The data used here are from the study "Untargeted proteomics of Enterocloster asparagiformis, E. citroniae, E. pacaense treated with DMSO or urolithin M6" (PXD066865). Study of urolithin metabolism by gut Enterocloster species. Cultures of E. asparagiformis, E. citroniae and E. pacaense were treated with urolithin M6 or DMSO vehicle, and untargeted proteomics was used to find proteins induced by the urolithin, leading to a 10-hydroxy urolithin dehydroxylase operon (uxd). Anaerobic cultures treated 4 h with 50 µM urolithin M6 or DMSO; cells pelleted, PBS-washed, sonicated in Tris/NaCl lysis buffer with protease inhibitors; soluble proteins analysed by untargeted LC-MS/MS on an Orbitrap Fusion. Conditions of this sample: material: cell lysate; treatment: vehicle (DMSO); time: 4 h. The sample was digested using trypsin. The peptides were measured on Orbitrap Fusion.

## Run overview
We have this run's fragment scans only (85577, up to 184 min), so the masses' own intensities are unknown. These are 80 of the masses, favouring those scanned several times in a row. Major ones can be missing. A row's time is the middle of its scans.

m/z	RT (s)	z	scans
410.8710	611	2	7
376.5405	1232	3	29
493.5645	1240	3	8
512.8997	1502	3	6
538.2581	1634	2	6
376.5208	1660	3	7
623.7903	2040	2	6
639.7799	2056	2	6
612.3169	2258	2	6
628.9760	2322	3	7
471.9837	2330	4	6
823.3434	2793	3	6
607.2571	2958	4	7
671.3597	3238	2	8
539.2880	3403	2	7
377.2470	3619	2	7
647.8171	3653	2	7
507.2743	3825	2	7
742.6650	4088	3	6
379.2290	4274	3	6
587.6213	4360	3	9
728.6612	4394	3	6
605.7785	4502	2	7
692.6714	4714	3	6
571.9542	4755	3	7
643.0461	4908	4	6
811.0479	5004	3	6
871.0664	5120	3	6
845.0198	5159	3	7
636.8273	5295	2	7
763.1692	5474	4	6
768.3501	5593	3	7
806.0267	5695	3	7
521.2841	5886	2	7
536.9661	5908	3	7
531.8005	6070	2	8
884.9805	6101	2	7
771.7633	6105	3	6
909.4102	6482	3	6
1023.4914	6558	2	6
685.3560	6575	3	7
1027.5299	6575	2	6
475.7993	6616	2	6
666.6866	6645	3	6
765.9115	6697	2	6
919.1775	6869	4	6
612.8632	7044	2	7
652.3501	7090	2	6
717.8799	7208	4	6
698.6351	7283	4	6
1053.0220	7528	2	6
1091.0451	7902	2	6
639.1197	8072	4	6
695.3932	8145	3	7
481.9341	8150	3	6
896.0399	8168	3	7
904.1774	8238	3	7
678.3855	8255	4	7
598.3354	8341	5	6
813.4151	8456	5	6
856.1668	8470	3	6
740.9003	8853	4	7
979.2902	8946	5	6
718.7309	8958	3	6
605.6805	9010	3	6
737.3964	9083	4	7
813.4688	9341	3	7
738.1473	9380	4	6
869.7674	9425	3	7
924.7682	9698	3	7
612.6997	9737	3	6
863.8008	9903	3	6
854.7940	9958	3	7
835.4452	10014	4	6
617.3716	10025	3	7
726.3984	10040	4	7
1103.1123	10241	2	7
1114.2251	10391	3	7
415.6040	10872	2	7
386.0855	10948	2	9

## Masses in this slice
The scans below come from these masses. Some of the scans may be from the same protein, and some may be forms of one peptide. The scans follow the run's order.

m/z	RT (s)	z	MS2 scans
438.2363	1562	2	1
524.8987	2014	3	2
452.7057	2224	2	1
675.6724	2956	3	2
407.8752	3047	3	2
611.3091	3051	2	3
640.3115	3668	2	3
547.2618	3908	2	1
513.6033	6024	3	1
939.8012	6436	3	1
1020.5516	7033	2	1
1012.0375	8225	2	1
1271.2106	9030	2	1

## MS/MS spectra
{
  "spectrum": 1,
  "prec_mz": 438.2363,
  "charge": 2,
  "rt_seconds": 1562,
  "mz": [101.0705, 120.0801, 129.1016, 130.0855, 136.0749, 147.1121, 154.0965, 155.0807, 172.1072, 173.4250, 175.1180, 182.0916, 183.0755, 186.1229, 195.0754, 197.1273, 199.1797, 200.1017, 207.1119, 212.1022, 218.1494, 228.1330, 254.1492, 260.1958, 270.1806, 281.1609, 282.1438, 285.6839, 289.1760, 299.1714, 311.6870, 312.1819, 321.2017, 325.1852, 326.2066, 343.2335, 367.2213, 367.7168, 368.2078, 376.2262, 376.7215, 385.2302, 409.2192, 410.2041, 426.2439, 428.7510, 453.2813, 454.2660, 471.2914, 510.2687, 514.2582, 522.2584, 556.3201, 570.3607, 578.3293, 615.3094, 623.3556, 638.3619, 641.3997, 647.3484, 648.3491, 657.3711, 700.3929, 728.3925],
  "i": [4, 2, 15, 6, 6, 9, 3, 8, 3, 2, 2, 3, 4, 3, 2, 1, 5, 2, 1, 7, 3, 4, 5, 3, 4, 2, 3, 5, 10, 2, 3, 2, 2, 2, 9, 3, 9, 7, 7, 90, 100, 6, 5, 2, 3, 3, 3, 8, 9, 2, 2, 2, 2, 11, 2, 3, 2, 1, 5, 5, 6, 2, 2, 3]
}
Identified fragments: none
Candidates: unidentified

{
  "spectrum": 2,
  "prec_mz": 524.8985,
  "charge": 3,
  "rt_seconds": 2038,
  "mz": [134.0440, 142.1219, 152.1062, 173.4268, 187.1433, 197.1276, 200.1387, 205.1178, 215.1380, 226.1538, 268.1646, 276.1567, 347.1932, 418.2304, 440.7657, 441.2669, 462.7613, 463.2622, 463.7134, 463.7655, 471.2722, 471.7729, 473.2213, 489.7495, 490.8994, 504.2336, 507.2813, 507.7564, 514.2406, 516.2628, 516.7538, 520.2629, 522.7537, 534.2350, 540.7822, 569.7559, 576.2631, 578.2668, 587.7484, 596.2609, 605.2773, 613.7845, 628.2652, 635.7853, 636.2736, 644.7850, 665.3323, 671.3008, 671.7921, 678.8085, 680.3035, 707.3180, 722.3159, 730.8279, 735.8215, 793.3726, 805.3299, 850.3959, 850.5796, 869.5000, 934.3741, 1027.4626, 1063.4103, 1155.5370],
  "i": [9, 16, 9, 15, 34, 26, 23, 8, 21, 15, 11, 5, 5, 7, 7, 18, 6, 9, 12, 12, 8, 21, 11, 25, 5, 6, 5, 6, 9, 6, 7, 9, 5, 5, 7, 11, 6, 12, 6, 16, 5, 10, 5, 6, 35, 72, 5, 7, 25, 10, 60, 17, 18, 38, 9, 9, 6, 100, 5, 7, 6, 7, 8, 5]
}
Identified fragments: none
Candidates: unknown

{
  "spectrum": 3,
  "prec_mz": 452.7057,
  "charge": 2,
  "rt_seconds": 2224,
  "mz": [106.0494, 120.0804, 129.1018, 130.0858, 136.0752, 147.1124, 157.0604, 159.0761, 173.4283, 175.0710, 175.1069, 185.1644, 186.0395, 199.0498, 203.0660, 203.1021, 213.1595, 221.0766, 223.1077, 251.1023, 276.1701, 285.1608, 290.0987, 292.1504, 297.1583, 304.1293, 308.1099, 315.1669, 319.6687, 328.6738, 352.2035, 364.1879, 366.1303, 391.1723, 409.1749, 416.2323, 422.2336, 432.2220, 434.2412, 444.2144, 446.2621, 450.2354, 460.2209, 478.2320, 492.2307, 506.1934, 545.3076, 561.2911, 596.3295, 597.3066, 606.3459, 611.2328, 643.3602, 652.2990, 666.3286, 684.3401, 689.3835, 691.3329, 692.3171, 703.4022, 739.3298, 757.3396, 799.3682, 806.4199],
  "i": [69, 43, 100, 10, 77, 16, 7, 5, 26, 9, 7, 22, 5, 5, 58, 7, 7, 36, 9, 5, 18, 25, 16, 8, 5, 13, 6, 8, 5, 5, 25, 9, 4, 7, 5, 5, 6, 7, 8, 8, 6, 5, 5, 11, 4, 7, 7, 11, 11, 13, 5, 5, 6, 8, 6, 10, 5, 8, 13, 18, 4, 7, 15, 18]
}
Identified fragments: 106.05 is y1, 120.08 is imm(F), 136.08 is imm(Y), 159.08 is int GT, 203.07 is y2-H2O, 221.08 is y2, 223.11 is int YS-CO, 251.10 is int YS, 276.17 is b2, 290.10 is y3-H2O, 308.11 is y3, 366.13 is int YSD, 391.17 is b7-H2O++, 409.17 is int GTYS, 416.23 is b4-H2O, 434.24 is b4, 450.24 is int KGTY, 597.31 is b5, 611.23 is y6-H2O, 666.33 is b6-H2O, 684.34 is b6, 739.33 is y7-H2O, 757.34 is y7, 799.37 is b7
Candidates:
* FKGTYSDS, 90%

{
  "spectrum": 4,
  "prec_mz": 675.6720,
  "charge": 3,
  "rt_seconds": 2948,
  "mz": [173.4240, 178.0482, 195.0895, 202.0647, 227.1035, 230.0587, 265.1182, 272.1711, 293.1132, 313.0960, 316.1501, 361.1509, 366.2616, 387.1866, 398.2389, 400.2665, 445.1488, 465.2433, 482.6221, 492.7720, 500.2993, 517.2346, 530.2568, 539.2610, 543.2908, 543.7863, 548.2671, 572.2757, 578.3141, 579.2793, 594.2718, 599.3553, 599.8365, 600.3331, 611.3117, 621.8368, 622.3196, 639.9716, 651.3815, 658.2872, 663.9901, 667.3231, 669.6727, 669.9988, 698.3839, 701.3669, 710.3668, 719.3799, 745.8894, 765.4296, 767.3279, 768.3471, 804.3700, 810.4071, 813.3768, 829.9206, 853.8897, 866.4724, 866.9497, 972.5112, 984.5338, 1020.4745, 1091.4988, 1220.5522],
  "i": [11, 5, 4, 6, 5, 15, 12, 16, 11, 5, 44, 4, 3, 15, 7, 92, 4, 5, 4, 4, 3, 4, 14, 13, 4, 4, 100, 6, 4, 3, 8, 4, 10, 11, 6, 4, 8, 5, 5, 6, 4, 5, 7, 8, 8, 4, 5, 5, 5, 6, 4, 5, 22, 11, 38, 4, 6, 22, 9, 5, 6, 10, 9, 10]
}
Identified fragments: none
Candidates: unknown

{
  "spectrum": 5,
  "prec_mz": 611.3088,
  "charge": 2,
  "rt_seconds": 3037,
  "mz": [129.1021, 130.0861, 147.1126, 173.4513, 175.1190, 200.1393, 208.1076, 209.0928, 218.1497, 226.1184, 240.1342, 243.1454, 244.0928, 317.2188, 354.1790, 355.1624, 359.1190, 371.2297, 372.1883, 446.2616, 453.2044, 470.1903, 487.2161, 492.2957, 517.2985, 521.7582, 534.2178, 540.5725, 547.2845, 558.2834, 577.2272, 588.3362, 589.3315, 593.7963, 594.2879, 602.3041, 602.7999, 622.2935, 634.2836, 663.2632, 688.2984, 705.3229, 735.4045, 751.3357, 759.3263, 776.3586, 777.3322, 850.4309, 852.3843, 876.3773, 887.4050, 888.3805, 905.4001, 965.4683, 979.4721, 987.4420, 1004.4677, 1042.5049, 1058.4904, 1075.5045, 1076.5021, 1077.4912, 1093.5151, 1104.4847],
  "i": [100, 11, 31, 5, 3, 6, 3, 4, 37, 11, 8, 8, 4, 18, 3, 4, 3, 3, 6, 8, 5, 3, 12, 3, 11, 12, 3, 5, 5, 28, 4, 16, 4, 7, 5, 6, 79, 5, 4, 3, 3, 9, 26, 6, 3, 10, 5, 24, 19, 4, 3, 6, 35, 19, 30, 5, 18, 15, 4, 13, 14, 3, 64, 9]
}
Identified fragments: 129.10 is y1-H2O, 130.09 is y1-NH3, 147.11 is y1, 200.14 is y2-H2O, 218.15 is y2, 226.12 is b2-NH3, 243.15 is b2, 244.09 is int NE, 317.22 is y3, 354.18 is b3-H2O, 355.16 is b3-NH3, 359.12 is int NED, 372.19 is b3, 446.26 is y4, 453.20 is b8++, 470.19 is b4-NH3, 487.22 is b4, 517.30 is y5, 588.34 is y6, 602.30 is precursor-H2O++, 602.80 is precursor-NH3++, 634.28 is b5, 688.30 is b6-NH3, 705.32 is b6, 735.40 is y7, 759.33 is b7-NH3, 776.36 is b7, 850.43 is y8, 888.38 is b8-NH3, 905.40 is b8, 979.47 is y9, 987.44 is b9-NH3, 1004.47 is b9, 1075.50 is b10, 1076.50 is b10 iso1, 1093.52 is y10
Candidates:
* KNEDFAAEVAK, 99%

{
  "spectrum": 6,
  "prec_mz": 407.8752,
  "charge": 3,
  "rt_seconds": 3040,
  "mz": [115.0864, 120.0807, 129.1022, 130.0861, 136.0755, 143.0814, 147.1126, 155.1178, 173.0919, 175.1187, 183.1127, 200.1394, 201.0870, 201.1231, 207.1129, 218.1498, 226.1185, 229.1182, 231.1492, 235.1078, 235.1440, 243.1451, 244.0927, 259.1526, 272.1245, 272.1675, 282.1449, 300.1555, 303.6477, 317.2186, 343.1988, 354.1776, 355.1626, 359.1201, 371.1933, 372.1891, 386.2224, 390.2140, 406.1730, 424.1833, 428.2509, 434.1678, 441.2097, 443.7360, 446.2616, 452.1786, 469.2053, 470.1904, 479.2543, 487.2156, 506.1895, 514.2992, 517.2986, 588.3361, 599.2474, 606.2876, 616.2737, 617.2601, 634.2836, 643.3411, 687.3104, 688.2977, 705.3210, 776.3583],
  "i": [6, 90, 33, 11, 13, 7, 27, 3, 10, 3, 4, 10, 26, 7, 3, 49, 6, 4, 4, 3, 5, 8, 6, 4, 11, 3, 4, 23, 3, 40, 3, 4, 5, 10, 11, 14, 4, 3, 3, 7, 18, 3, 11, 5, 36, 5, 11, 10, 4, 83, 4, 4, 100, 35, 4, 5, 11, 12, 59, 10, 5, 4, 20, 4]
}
The same neutral mass as scan 5, in a different charge state and at about the same time. Recurring here: scan 5's b6, b7, y1, y2, y3, y4, y5 and y6.
Identified fragments: 115.09 is int AA-CO, 120.08 is imm(F), 129.10 is y1-H2O, 130.09 is y1-NH3, 143.08 is int AA, 147.11 is y1, 173.09 is int AE-CO, 200.14 is y2-H2O, 201.09 is int AE, 201.12 is y2-NH3, 218.15 is y2, 226.12 is b2-NH3, 229.12 is int EV, 235.11 is b4-H2O++, 243.15 is b2, 244.09 is int NE, 259.15 is y5++, 272.12 is int AAE, 282.14 is int AEV-H2O, 300.16 is int AEV, 317.22 is y3, 354.18 is b3-H2O, 355.16 is b3-NH3, 359.12 is int NED, 371.19 is int AAEV, 372.19 is b3, 428.25 is y4-H2O, 446.26 is y4, 469.21 is b4-H2O, 470.19 is b4-NH3, 487.22 is b4, 506.19 is int NEDF, 517.30 is y5, 588.34 is y6, 606.29 is a5, 616.27 is b5-H2O, 617.26 is b5-NH3, 634.28 is b5, 687.31 is b6-H2O, 688.30 is b6-NH3, 705.32 is b6, 776.36 is b7
Candidates:
* KNEDFAAEVAK, 99%

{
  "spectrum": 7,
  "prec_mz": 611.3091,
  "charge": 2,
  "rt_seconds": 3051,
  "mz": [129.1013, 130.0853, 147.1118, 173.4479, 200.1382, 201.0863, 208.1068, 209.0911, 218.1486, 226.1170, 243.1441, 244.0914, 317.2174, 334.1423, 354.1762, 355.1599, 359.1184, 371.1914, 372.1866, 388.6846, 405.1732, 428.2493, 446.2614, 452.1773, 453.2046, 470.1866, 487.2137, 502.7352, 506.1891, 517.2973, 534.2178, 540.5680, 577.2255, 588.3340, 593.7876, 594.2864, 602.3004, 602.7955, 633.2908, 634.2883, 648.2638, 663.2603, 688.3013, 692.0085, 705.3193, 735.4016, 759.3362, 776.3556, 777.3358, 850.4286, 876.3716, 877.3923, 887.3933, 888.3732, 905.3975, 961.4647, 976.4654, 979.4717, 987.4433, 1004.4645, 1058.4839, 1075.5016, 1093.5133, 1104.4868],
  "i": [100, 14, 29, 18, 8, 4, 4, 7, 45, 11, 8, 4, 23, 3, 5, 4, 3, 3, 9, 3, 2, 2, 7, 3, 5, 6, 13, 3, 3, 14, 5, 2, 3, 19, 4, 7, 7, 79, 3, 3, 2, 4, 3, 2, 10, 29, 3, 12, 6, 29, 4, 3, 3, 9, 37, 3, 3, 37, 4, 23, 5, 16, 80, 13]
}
Same neutral mass as scan 6, in a different charge state and at about the same time. The peaks in common include scan 6's b6, b7, y1, y2, y3, y4, y5 and y6.
Identified fragments: 129.10 is y1-H2O, 130.09 is y1-NH3, 147.11 is y1, 200.14 is y2-H2O, 201.09 is int AE, 218.15 is y2, 226.12 is b2-NH3, 243.14 is b2, 244.09 is int NE, 317.22 is y3, 354.18 is b3-H2O, 355.16 is b3-NH3, 359.12 is int NED, 371.19 is int AAEV, 372.19 is b3, 388.68 is b7++, 405.17 is int DFAA, 428.25 is y4-H2O, 446.26 is y4, 453.20 is b8++, 470.19 is b4-NH3, 487.21 is b4, 502.74 is b9++, 506.19 is int NEDF, 517.30 is y5, 588.33 is y6, 602.30 is precursor-H2O++, 602.80 is precursor-NH3++, 705.32 is b6, 735.40 is y7, 759.34 is b7-NH3, 776.36 is b7, 850.43 is y8, 887.39 is b8-H2O, 888.37 is b8-NH3, 905.40 is b8, 961.46 is y9-H2O, 976.47 is a9, 979.47 is y9, 987.44 is b9-NH3, 1004.46 is b9, 1058.48 is b10-NH3, 1075.50 is b10, 1093.51 is y10
Candidates:
* KNEDFAAEVAK, 99%

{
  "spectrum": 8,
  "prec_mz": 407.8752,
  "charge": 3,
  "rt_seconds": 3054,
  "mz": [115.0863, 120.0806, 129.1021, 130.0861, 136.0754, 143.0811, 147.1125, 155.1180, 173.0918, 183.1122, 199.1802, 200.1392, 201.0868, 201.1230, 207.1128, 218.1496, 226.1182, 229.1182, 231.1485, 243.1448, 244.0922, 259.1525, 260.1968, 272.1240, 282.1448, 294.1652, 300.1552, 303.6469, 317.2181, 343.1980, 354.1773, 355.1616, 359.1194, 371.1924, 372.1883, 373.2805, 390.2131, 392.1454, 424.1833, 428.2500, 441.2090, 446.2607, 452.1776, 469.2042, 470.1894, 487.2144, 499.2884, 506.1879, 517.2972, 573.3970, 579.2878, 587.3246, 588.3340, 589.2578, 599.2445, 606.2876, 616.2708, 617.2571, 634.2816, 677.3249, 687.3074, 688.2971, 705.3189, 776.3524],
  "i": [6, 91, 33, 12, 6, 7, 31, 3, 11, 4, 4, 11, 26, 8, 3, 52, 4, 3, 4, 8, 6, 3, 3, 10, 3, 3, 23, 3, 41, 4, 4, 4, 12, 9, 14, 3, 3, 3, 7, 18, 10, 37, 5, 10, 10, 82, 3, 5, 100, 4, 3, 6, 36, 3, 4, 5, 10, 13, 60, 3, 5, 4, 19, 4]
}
The same precursor as scan 6 and at about the same time. The peaks in common include scan 6's b7, y1, y2, y3, y4, y5, y5++ and y6.
Identified fragments: 115.09 is int AA-CO, 120.08 is imm(F), 129.10 is y1-H2O, 130.09 is y1-NH3, 143.08 is int AA, 147.11 is y1, 173.09 is int AE-CO, 200.14 is y2-H2O, 201.09 is int AE, 201.12 is y2-NH3, 218.15 is y2, 226.12 is b2-NH3, 229.12 is int EV, 243.14 is b2, 244.09 is int NE, 259.15 is y5++, 272.12 is int AAE, 282.14 is int AEV-H2O, 300.16 is int AEV, 317.22 is y3, 354.18 is b3-H2O, 355.16 is b3-NH3, 359.12 is int NED, 371.19 is int AAEV, 372.19 is b3, 392.15 is int EDF, 428.25 is y4-H2O, 446.26 is y4, 469.20 is b4-H2O, 470.19 is b4-NH3, 487.21 is b4, 499.29 is y5-H2O, 506.19 is int NEDF, 517.30 is y5, 588.33 is y6, 606.29 is a5, 616.27 is b5-H2O, 617.26 is b5-NH3, 634.28 is b5, 677.32 is a6, 687.31 is b6-H2O, 688.30 is b6-NH3, 705.32 is b6, 776.35 is b7
Candidates:
* KNEDFAAEVAK, 99%

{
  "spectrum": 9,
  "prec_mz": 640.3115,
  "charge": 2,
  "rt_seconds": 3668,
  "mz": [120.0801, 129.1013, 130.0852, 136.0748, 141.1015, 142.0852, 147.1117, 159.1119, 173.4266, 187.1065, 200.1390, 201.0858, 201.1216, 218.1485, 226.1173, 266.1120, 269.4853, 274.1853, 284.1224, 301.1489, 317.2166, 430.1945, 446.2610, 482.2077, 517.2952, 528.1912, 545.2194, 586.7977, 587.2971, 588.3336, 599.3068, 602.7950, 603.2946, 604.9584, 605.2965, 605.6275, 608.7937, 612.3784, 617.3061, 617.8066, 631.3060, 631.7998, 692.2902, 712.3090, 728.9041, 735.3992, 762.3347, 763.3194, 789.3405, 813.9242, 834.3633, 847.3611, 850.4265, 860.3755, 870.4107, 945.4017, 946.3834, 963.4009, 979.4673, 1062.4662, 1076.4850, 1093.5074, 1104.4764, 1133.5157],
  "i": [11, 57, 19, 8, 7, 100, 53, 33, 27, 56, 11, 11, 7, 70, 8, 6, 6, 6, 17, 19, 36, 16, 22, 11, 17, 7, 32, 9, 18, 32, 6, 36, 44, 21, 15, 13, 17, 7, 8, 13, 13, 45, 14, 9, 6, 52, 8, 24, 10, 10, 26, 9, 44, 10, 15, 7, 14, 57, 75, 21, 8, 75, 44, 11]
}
Compared with scan 6, the neutral mass is about 58.00 Da heavier. Shared peaks include scan 6's y1, y2, y3, y4, y5 and y6. Shifted by that mass: that scan's b2 to 301.15, b3 to 430.19, b4 to 545.22, b5 to 692.29, b6 to 763.32.
Identified fragments: 120.08 is imm(F), 129.10 is y1-H2O, 130.09 is y1-NH3, 147.11 is y1, 159.11 is a1, 200.14 is y2-H2O, 201.09 is int AE, 201.12 is y2-NH3, 218.15 is y2, 284.12 is b2-NH3, 301.15 is b2, 317.22 is y3, 430.19 is b3, 446.26 is y4, 482.21 is b8++, 517.30 is y5, 528.19 is b4-NH3, 545.22 is b4, 588.33 is y6, 631.31 is precursor-H2O++, 631.80 is precursor-NH3++, 692.29 is b5, 735.40 is y7, 763.32 is b6, 834.36 is b7, 850.43 is y8, 945.40 is b8-H2O, 946.38 is b8-NH3, 963.40 is b8, 979.47 is y9, 1062.47 is b9, 1076.49 is y10-NH3, 1093.51 is y10, 1133.52 is b10
Candidates:
* K[Carboxymethyl]NEDFAAEVAK, 75%

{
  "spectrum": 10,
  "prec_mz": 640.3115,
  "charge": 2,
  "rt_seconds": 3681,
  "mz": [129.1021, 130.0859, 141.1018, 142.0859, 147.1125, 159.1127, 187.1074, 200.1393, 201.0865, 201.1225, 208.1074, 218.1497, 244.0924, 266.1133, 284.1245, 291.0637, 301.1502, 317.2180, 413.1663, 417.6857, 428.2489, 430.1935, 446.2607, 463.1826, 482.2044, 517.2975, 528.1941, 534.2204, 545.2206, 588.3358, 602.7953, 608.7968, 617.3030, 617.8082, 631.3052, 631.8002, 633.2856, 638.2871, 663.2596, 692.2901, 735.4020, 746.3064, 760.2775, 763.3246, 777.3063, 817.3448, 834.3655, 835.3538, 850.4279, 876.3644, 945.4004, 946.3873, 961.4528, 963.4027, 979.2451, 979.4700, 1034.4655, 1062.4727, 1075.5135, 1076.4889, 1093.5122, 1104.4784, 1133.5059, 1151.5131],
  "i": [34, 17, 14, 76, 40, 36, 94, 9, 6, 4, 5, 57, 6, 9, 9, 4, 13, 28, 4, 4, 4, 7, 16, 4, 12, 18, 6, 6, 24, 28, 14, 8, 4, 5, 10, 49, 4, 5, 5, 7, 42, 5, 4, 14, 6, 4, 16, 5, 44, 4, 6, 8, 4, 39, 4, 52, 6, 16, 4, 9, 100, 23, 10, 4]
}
Relative to scan 6, the neutral mass is about 58.00 Da heavier. The peaks in common include scan 6's y1, y2, y3, y4, y5 and y6. Moved by the same mass: scan 6's b2 to 301.15, b3 to 430.19, b4 to 545.22, b5 to 692.29, b6 to 763.32.
Identified fragments: 129.10 is y1-H2O, 130.09 is y1-NH3, 147.11 is y1, 159.11 is a1, 200.14 is y2-H2O, 201.09 is int AE, 201.12 is y2-NH3, 218.15 is y2, 244.09 is int NE, 284.12 is b2-NH3, 301.15 is b2, 317.22 is y3, 413.17 is b3-NH3, 417.69 is b7++, 428.25 is y4-H2O, 430.19 is b3, 446.26 is y4, 463.18 is int EDFA, 482.20 is b8++, 517.30 is y5, 528.19 is b4-NH3, 545.22 is b4, 588.34 is y6, 631.31 is precursor-H2O++, 631.80 is precursor-NH3++, 692.29 is b5, 735.40 is y7, 746.31 is b6-NH3, 763.32 is b6, 817.34 is b7-NH3, 834.37 is b7, 850.43 is y8, 945.40 is b8-H2O, 946.39 is b8-NH3, 961.45 is y9-H2O, 963.40 is b8, 979.47 is y9, 1062.47 is b9, 1075.51 is y10-H2O, 1076.49 is y10-NH3, 1093.51 is y10, 1133.51 is b10
Candidates:
* K[Carboxymethyl]NEDFAAEVAK, 75%

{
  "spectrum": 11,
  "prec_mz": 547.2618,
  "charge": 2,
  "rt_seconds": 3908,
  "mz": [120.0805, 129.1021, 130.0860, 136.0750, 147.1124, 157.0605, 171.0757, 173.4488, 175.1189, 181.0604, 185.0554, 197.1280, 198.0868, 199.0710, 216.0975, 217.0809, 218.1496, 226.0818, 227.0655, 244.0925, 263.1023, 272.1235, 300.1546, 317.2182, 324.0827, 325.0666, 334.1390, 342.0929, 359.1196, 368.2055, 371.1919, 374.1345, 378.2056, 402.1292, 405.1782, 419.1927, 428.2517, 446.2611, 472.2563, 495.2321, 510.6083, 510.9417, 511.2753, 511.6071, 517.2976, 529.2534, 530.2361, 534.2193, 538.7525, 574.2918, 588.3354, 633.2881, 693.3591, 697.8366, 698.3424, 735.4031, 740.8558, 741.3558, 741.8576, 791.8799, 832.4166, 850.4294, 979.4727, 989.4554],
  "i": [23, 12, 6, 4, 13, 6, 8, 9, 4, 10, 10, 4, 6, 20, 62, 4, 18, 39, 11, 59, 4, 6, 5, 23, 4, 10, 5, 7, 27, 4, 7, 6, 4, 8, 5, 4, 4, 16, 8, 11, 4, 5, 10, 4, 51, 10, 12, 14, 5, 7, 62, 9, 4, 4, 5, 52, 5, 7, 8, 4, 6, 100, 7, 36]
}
Against scan 5, this peptide measures about 128.09 Da lighter. Recurring here: that scan's y2, y3, y4, y5, y6, y7, y8 and y9. Moved by the same mass: that scan's b3 to 244.09 (b2 here), b4 to 359.12 (b3 here).
Identified fragments: 120.08 is imm(F), 129.10 is y1-H2O, 130.09 is y1-NH3, 147.11 is y1, 216.10 is a2, 218.15 is y2, 226.08 is b2-H2O, 227.07 is b2-NH3, 244.09 is b2, 263.10 is int DF, 272.12 is int AAE, 300.15 is int AEV, 317.22 is y3, 334.14 is int DFA, 342.09 is b3-NH3, 359.12 is b3, 368.21 is y7++, 371.19 is int AAEV, 405.18 is int DFAA, 419.19 is int FAAE, 428.25 is y4-H2O, 446.26 is y4, 517.30 is y5, 538.75 is precursor-NH3++, 588.34 is y6, 735.40 is y7, 832.42 is y8-H2O, 850.43 is y8, 979.47 is y9
Candidates:
* NEDFAAEVAK, 99%

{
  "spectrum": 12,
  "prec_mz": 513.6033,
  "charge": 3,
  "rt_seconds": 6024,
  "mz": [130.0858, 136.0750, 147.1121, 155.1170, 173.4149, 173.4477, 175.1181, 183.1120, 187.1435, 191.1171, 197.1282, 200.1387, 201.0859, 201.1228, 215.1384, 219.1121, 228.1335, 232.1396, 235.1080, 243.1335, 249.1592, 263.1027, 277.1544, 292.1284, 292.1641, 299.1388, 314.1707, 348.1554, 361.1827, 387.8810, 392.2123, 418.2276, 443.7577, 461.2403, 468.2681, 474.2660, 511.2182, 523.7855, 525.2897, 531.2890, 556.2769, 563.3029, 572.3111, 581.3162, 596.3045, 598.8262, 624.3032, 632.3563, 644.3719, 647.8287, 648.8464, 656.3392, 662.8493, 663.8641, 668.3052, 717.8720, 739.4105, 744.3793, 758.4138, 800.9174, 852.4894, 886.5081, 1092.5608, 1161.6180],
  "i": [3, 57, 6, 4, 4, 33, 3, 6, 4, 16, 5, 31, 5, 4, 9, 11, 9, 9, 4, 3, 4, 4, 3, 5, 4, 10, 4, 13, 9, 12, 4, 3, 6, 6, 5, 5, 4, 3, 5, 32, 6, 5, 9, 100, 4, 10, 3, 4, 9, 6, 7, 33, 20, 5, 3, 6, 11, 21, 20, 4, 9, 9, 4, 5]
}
Identified fragments: 136.08 is imm(Y), 175.12 is y1, 200.14 is a2, 228.13 is b2, 232.14 is y2, 361.18 is y3, 443.76 is y8++, 474.27 is y4, 525.29 is y9++, 531.29 is y5, 598.83 is y10++, 644.37 is y6, 647.83 is y11-NH3++, 656.34 is y11++, 758.41 is y7, 886.51 is y8
Candidates:
* NLDFYKNLGIEGR, 99%

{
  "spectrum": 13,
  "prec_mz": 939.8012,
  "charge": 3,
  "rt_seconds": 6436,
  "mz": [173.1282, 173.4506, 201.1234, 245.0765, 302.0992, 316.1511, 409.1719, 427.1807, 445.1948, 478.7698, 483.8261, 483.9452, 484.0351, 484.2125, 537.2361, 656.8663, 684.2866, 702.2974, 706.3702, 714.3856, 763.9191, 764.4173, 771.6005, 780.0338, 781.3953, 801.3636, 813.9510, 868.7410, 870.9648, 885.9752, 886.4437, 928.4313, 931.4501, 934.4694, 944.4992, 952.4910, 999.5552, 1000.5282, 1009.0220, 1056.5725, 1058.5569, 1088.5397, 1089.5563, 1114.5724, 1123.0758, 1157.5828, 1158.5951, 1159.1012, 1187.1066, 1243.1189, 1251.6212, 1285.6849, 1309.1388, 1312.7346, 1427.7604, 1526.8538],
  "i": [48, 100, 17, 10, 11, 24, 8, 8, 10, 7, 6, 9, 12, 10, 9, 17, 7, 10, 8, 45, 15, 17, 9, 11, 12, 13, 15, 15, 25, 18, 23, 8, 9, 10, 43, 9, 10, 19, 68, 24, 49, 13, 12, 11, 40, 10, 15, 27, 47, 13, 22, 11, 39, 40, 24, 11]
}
Identified fragments: none
Candidates: none found

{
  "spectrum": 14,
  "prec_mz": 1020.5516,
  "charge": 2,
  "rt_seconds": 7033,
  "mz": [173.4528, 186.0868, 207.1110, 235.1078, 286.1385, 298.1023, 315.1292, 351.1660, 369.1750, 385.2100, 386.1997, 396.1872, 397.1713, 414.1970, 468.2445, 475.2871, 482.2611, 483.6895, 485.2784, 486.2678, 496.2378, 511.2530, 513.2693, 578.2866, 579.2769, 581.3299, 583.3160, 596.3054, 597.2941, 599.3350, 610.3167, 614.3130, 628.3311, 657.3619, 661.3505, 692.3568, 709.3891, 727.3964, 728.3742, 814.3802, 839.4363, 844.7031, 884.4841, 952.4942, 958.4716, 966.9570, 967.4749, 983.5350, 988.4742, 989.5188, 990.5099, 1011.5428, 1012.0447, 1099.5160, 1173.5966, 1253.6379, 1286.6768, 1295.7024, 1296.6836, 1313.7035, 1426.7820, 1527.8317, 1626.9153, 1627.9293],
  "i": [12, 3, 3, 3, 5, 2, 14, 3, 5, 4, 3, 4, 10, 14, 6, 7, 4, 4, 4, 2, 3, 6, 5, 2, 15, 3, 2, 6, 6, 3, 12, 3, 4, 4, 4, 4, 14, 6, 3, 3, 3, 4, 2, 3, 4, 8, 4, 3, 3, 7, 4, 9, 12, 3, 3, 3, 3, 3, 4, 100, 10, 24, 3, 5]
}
Identified fragments: 186.09 is b2, 286.14 is int GEV, 298.10 is b3-NH3, 315.13 is b3, 385.21 is int GEVV, 386.20 is a4, 396.19 is b4-H2O, 397.17 is b4-NH3, 414.20 is b4, 475.29 is y5, 496.24 is b5-NH3, 513.27 is b5, 596.31 is b6-H2O, 614.31 is b6, 657.36 is y13++, 661.35 is y7, 709.39 is b7-H2O, 727.40 is b7, 989.52 is y10, 1011.54 is precursor-H2O++, 1012.04 is precursor-NH3++, 1295.70 is y13-H2O, 1296.68 is y13-NH3, 1313.70 is y13, 1426.78 is y14, 1527.83 is y15, 1626.92 is y16, 1627.93 is y16 iso1
Candidates:
* QGEVVTLPNINTIADGTAVK, 90%

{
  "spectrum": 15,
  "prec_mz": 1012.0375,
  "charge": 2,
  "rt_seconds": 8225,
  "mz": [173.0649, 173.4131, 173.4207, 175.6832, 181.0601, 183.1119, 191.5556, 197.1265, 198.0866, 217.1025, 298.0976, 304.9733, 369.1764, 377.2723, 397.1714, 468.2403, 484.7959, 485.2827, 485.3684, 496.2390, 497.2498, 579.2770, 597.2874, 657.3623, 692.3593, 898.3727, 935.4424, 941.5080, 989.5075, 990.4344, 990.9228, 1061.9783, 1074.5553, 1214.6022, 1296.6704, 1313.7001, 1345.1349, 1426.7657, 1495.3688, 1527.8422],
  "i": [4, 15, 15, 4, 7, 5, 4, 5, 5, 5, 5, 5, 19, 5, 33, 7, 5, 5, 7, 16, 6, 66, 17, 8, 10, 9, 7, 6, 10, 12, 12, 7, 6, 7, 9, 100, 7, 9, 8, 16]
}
Relative to scan 14, the neutral mass is about 17.03 Da lighter. Shared peaks include scan 14's y10, y13, y13++, y14 and y15. Moved by the same mass: that scan's b3 to 298.10, b4 to 397.17, b5 to 496.24, b6 to 597.29.
Identified fragments: 298.10 is b3, 369.18 is a4, 397.17 is b4, 496.24 is b5, 579.28 is b6-H2O, 597.29 is b6, 657.36 is y13++, 692.36 is b7-H2O, 989.51 is y10, 1296.67 is y13-NH3, 1313.70 is y13, 1426.77 is y14, 1527.84 is y15
Candidates:
* [Gln->pyro-Glu]-QGEVVTLPNINTIADGTAVK, 90%

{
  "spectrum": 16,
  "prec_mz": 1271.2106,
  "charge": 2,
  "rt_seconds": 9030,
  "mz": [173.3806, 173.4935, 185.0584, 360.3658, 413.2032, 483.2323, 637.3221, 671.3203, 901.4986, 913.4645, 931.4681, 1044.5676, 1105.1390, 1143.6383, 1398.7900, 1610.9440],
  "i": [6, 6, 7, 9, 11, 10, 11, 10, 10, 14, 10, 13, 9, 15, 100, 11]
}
Identified fragments: 413.20 is int PTVD, 637.32 is b6-H2O, 913.46 is b8-H2O, 931.47 is b8, 1044.57 is b9, 1143.64 is b10, 1398.79 is y16, 1610.94 is y18
Candidates:
* ELPTVDYILVPIGGGGLATGVSTLAK, 60%

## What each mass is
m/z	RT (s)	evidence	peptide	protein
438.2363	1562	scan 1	unknown	-
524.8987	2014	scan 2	unknown	-
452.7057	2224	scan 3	FKGTYSDS	threonine ammonia-lyase (C0DA10)
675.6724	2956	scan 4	unknown	-
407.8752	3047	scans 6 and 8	KNEDFAAEVAK	tsf
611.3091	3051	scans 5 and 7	KNEDFAAEVAK	tsf
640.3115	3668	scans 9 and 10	K[Carboxymethyl]NEDFAAEVAK (uncertain)	tsf, if the peptide is right
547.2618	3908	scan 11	NEDFAAEVAK	tsf
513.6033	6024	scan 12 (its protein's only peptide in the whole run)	NLDFYKNLGIEGR	YhcH/YjgK/YiaL family protein (C0D2W3) (rests on one peptide)
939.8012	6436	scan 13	unknown	-
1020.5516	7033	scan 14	QGEVVTLPNINTIADGTAVK	threonine ammonia-lyase (C0DA10)
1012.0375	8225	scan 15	[Gln->pyro-Glu]-QGEVVTLPNINTIADGTAVK	threonine ammonia-lyase (C0DA10)
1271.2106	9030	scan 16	ELPTVDYILVPIGGGGLATGVSTLAK (uncertain)	threonine ammonia-lyase (C0DA10), if the peptide is right

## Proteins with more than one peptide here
- Scans 3, 14 and 15: 2 peptides of threonine ammonia-lyase (CLOSTASPAR_06110, C0DA10, [Clostridium] asparagiforme). These scans cover residues 85-104 and 271-278 of its 278 residues. Scan 16 may belong here too.
- Scans 5, 6, 7, 8 and 11: 2 peptides of Elongation factor Ts (tsf, A0A3E2VHR4, Enterocloster citroniae). These scans cover residues 297-307 of its 311 residues. Scans 9 and 10 may belong here too.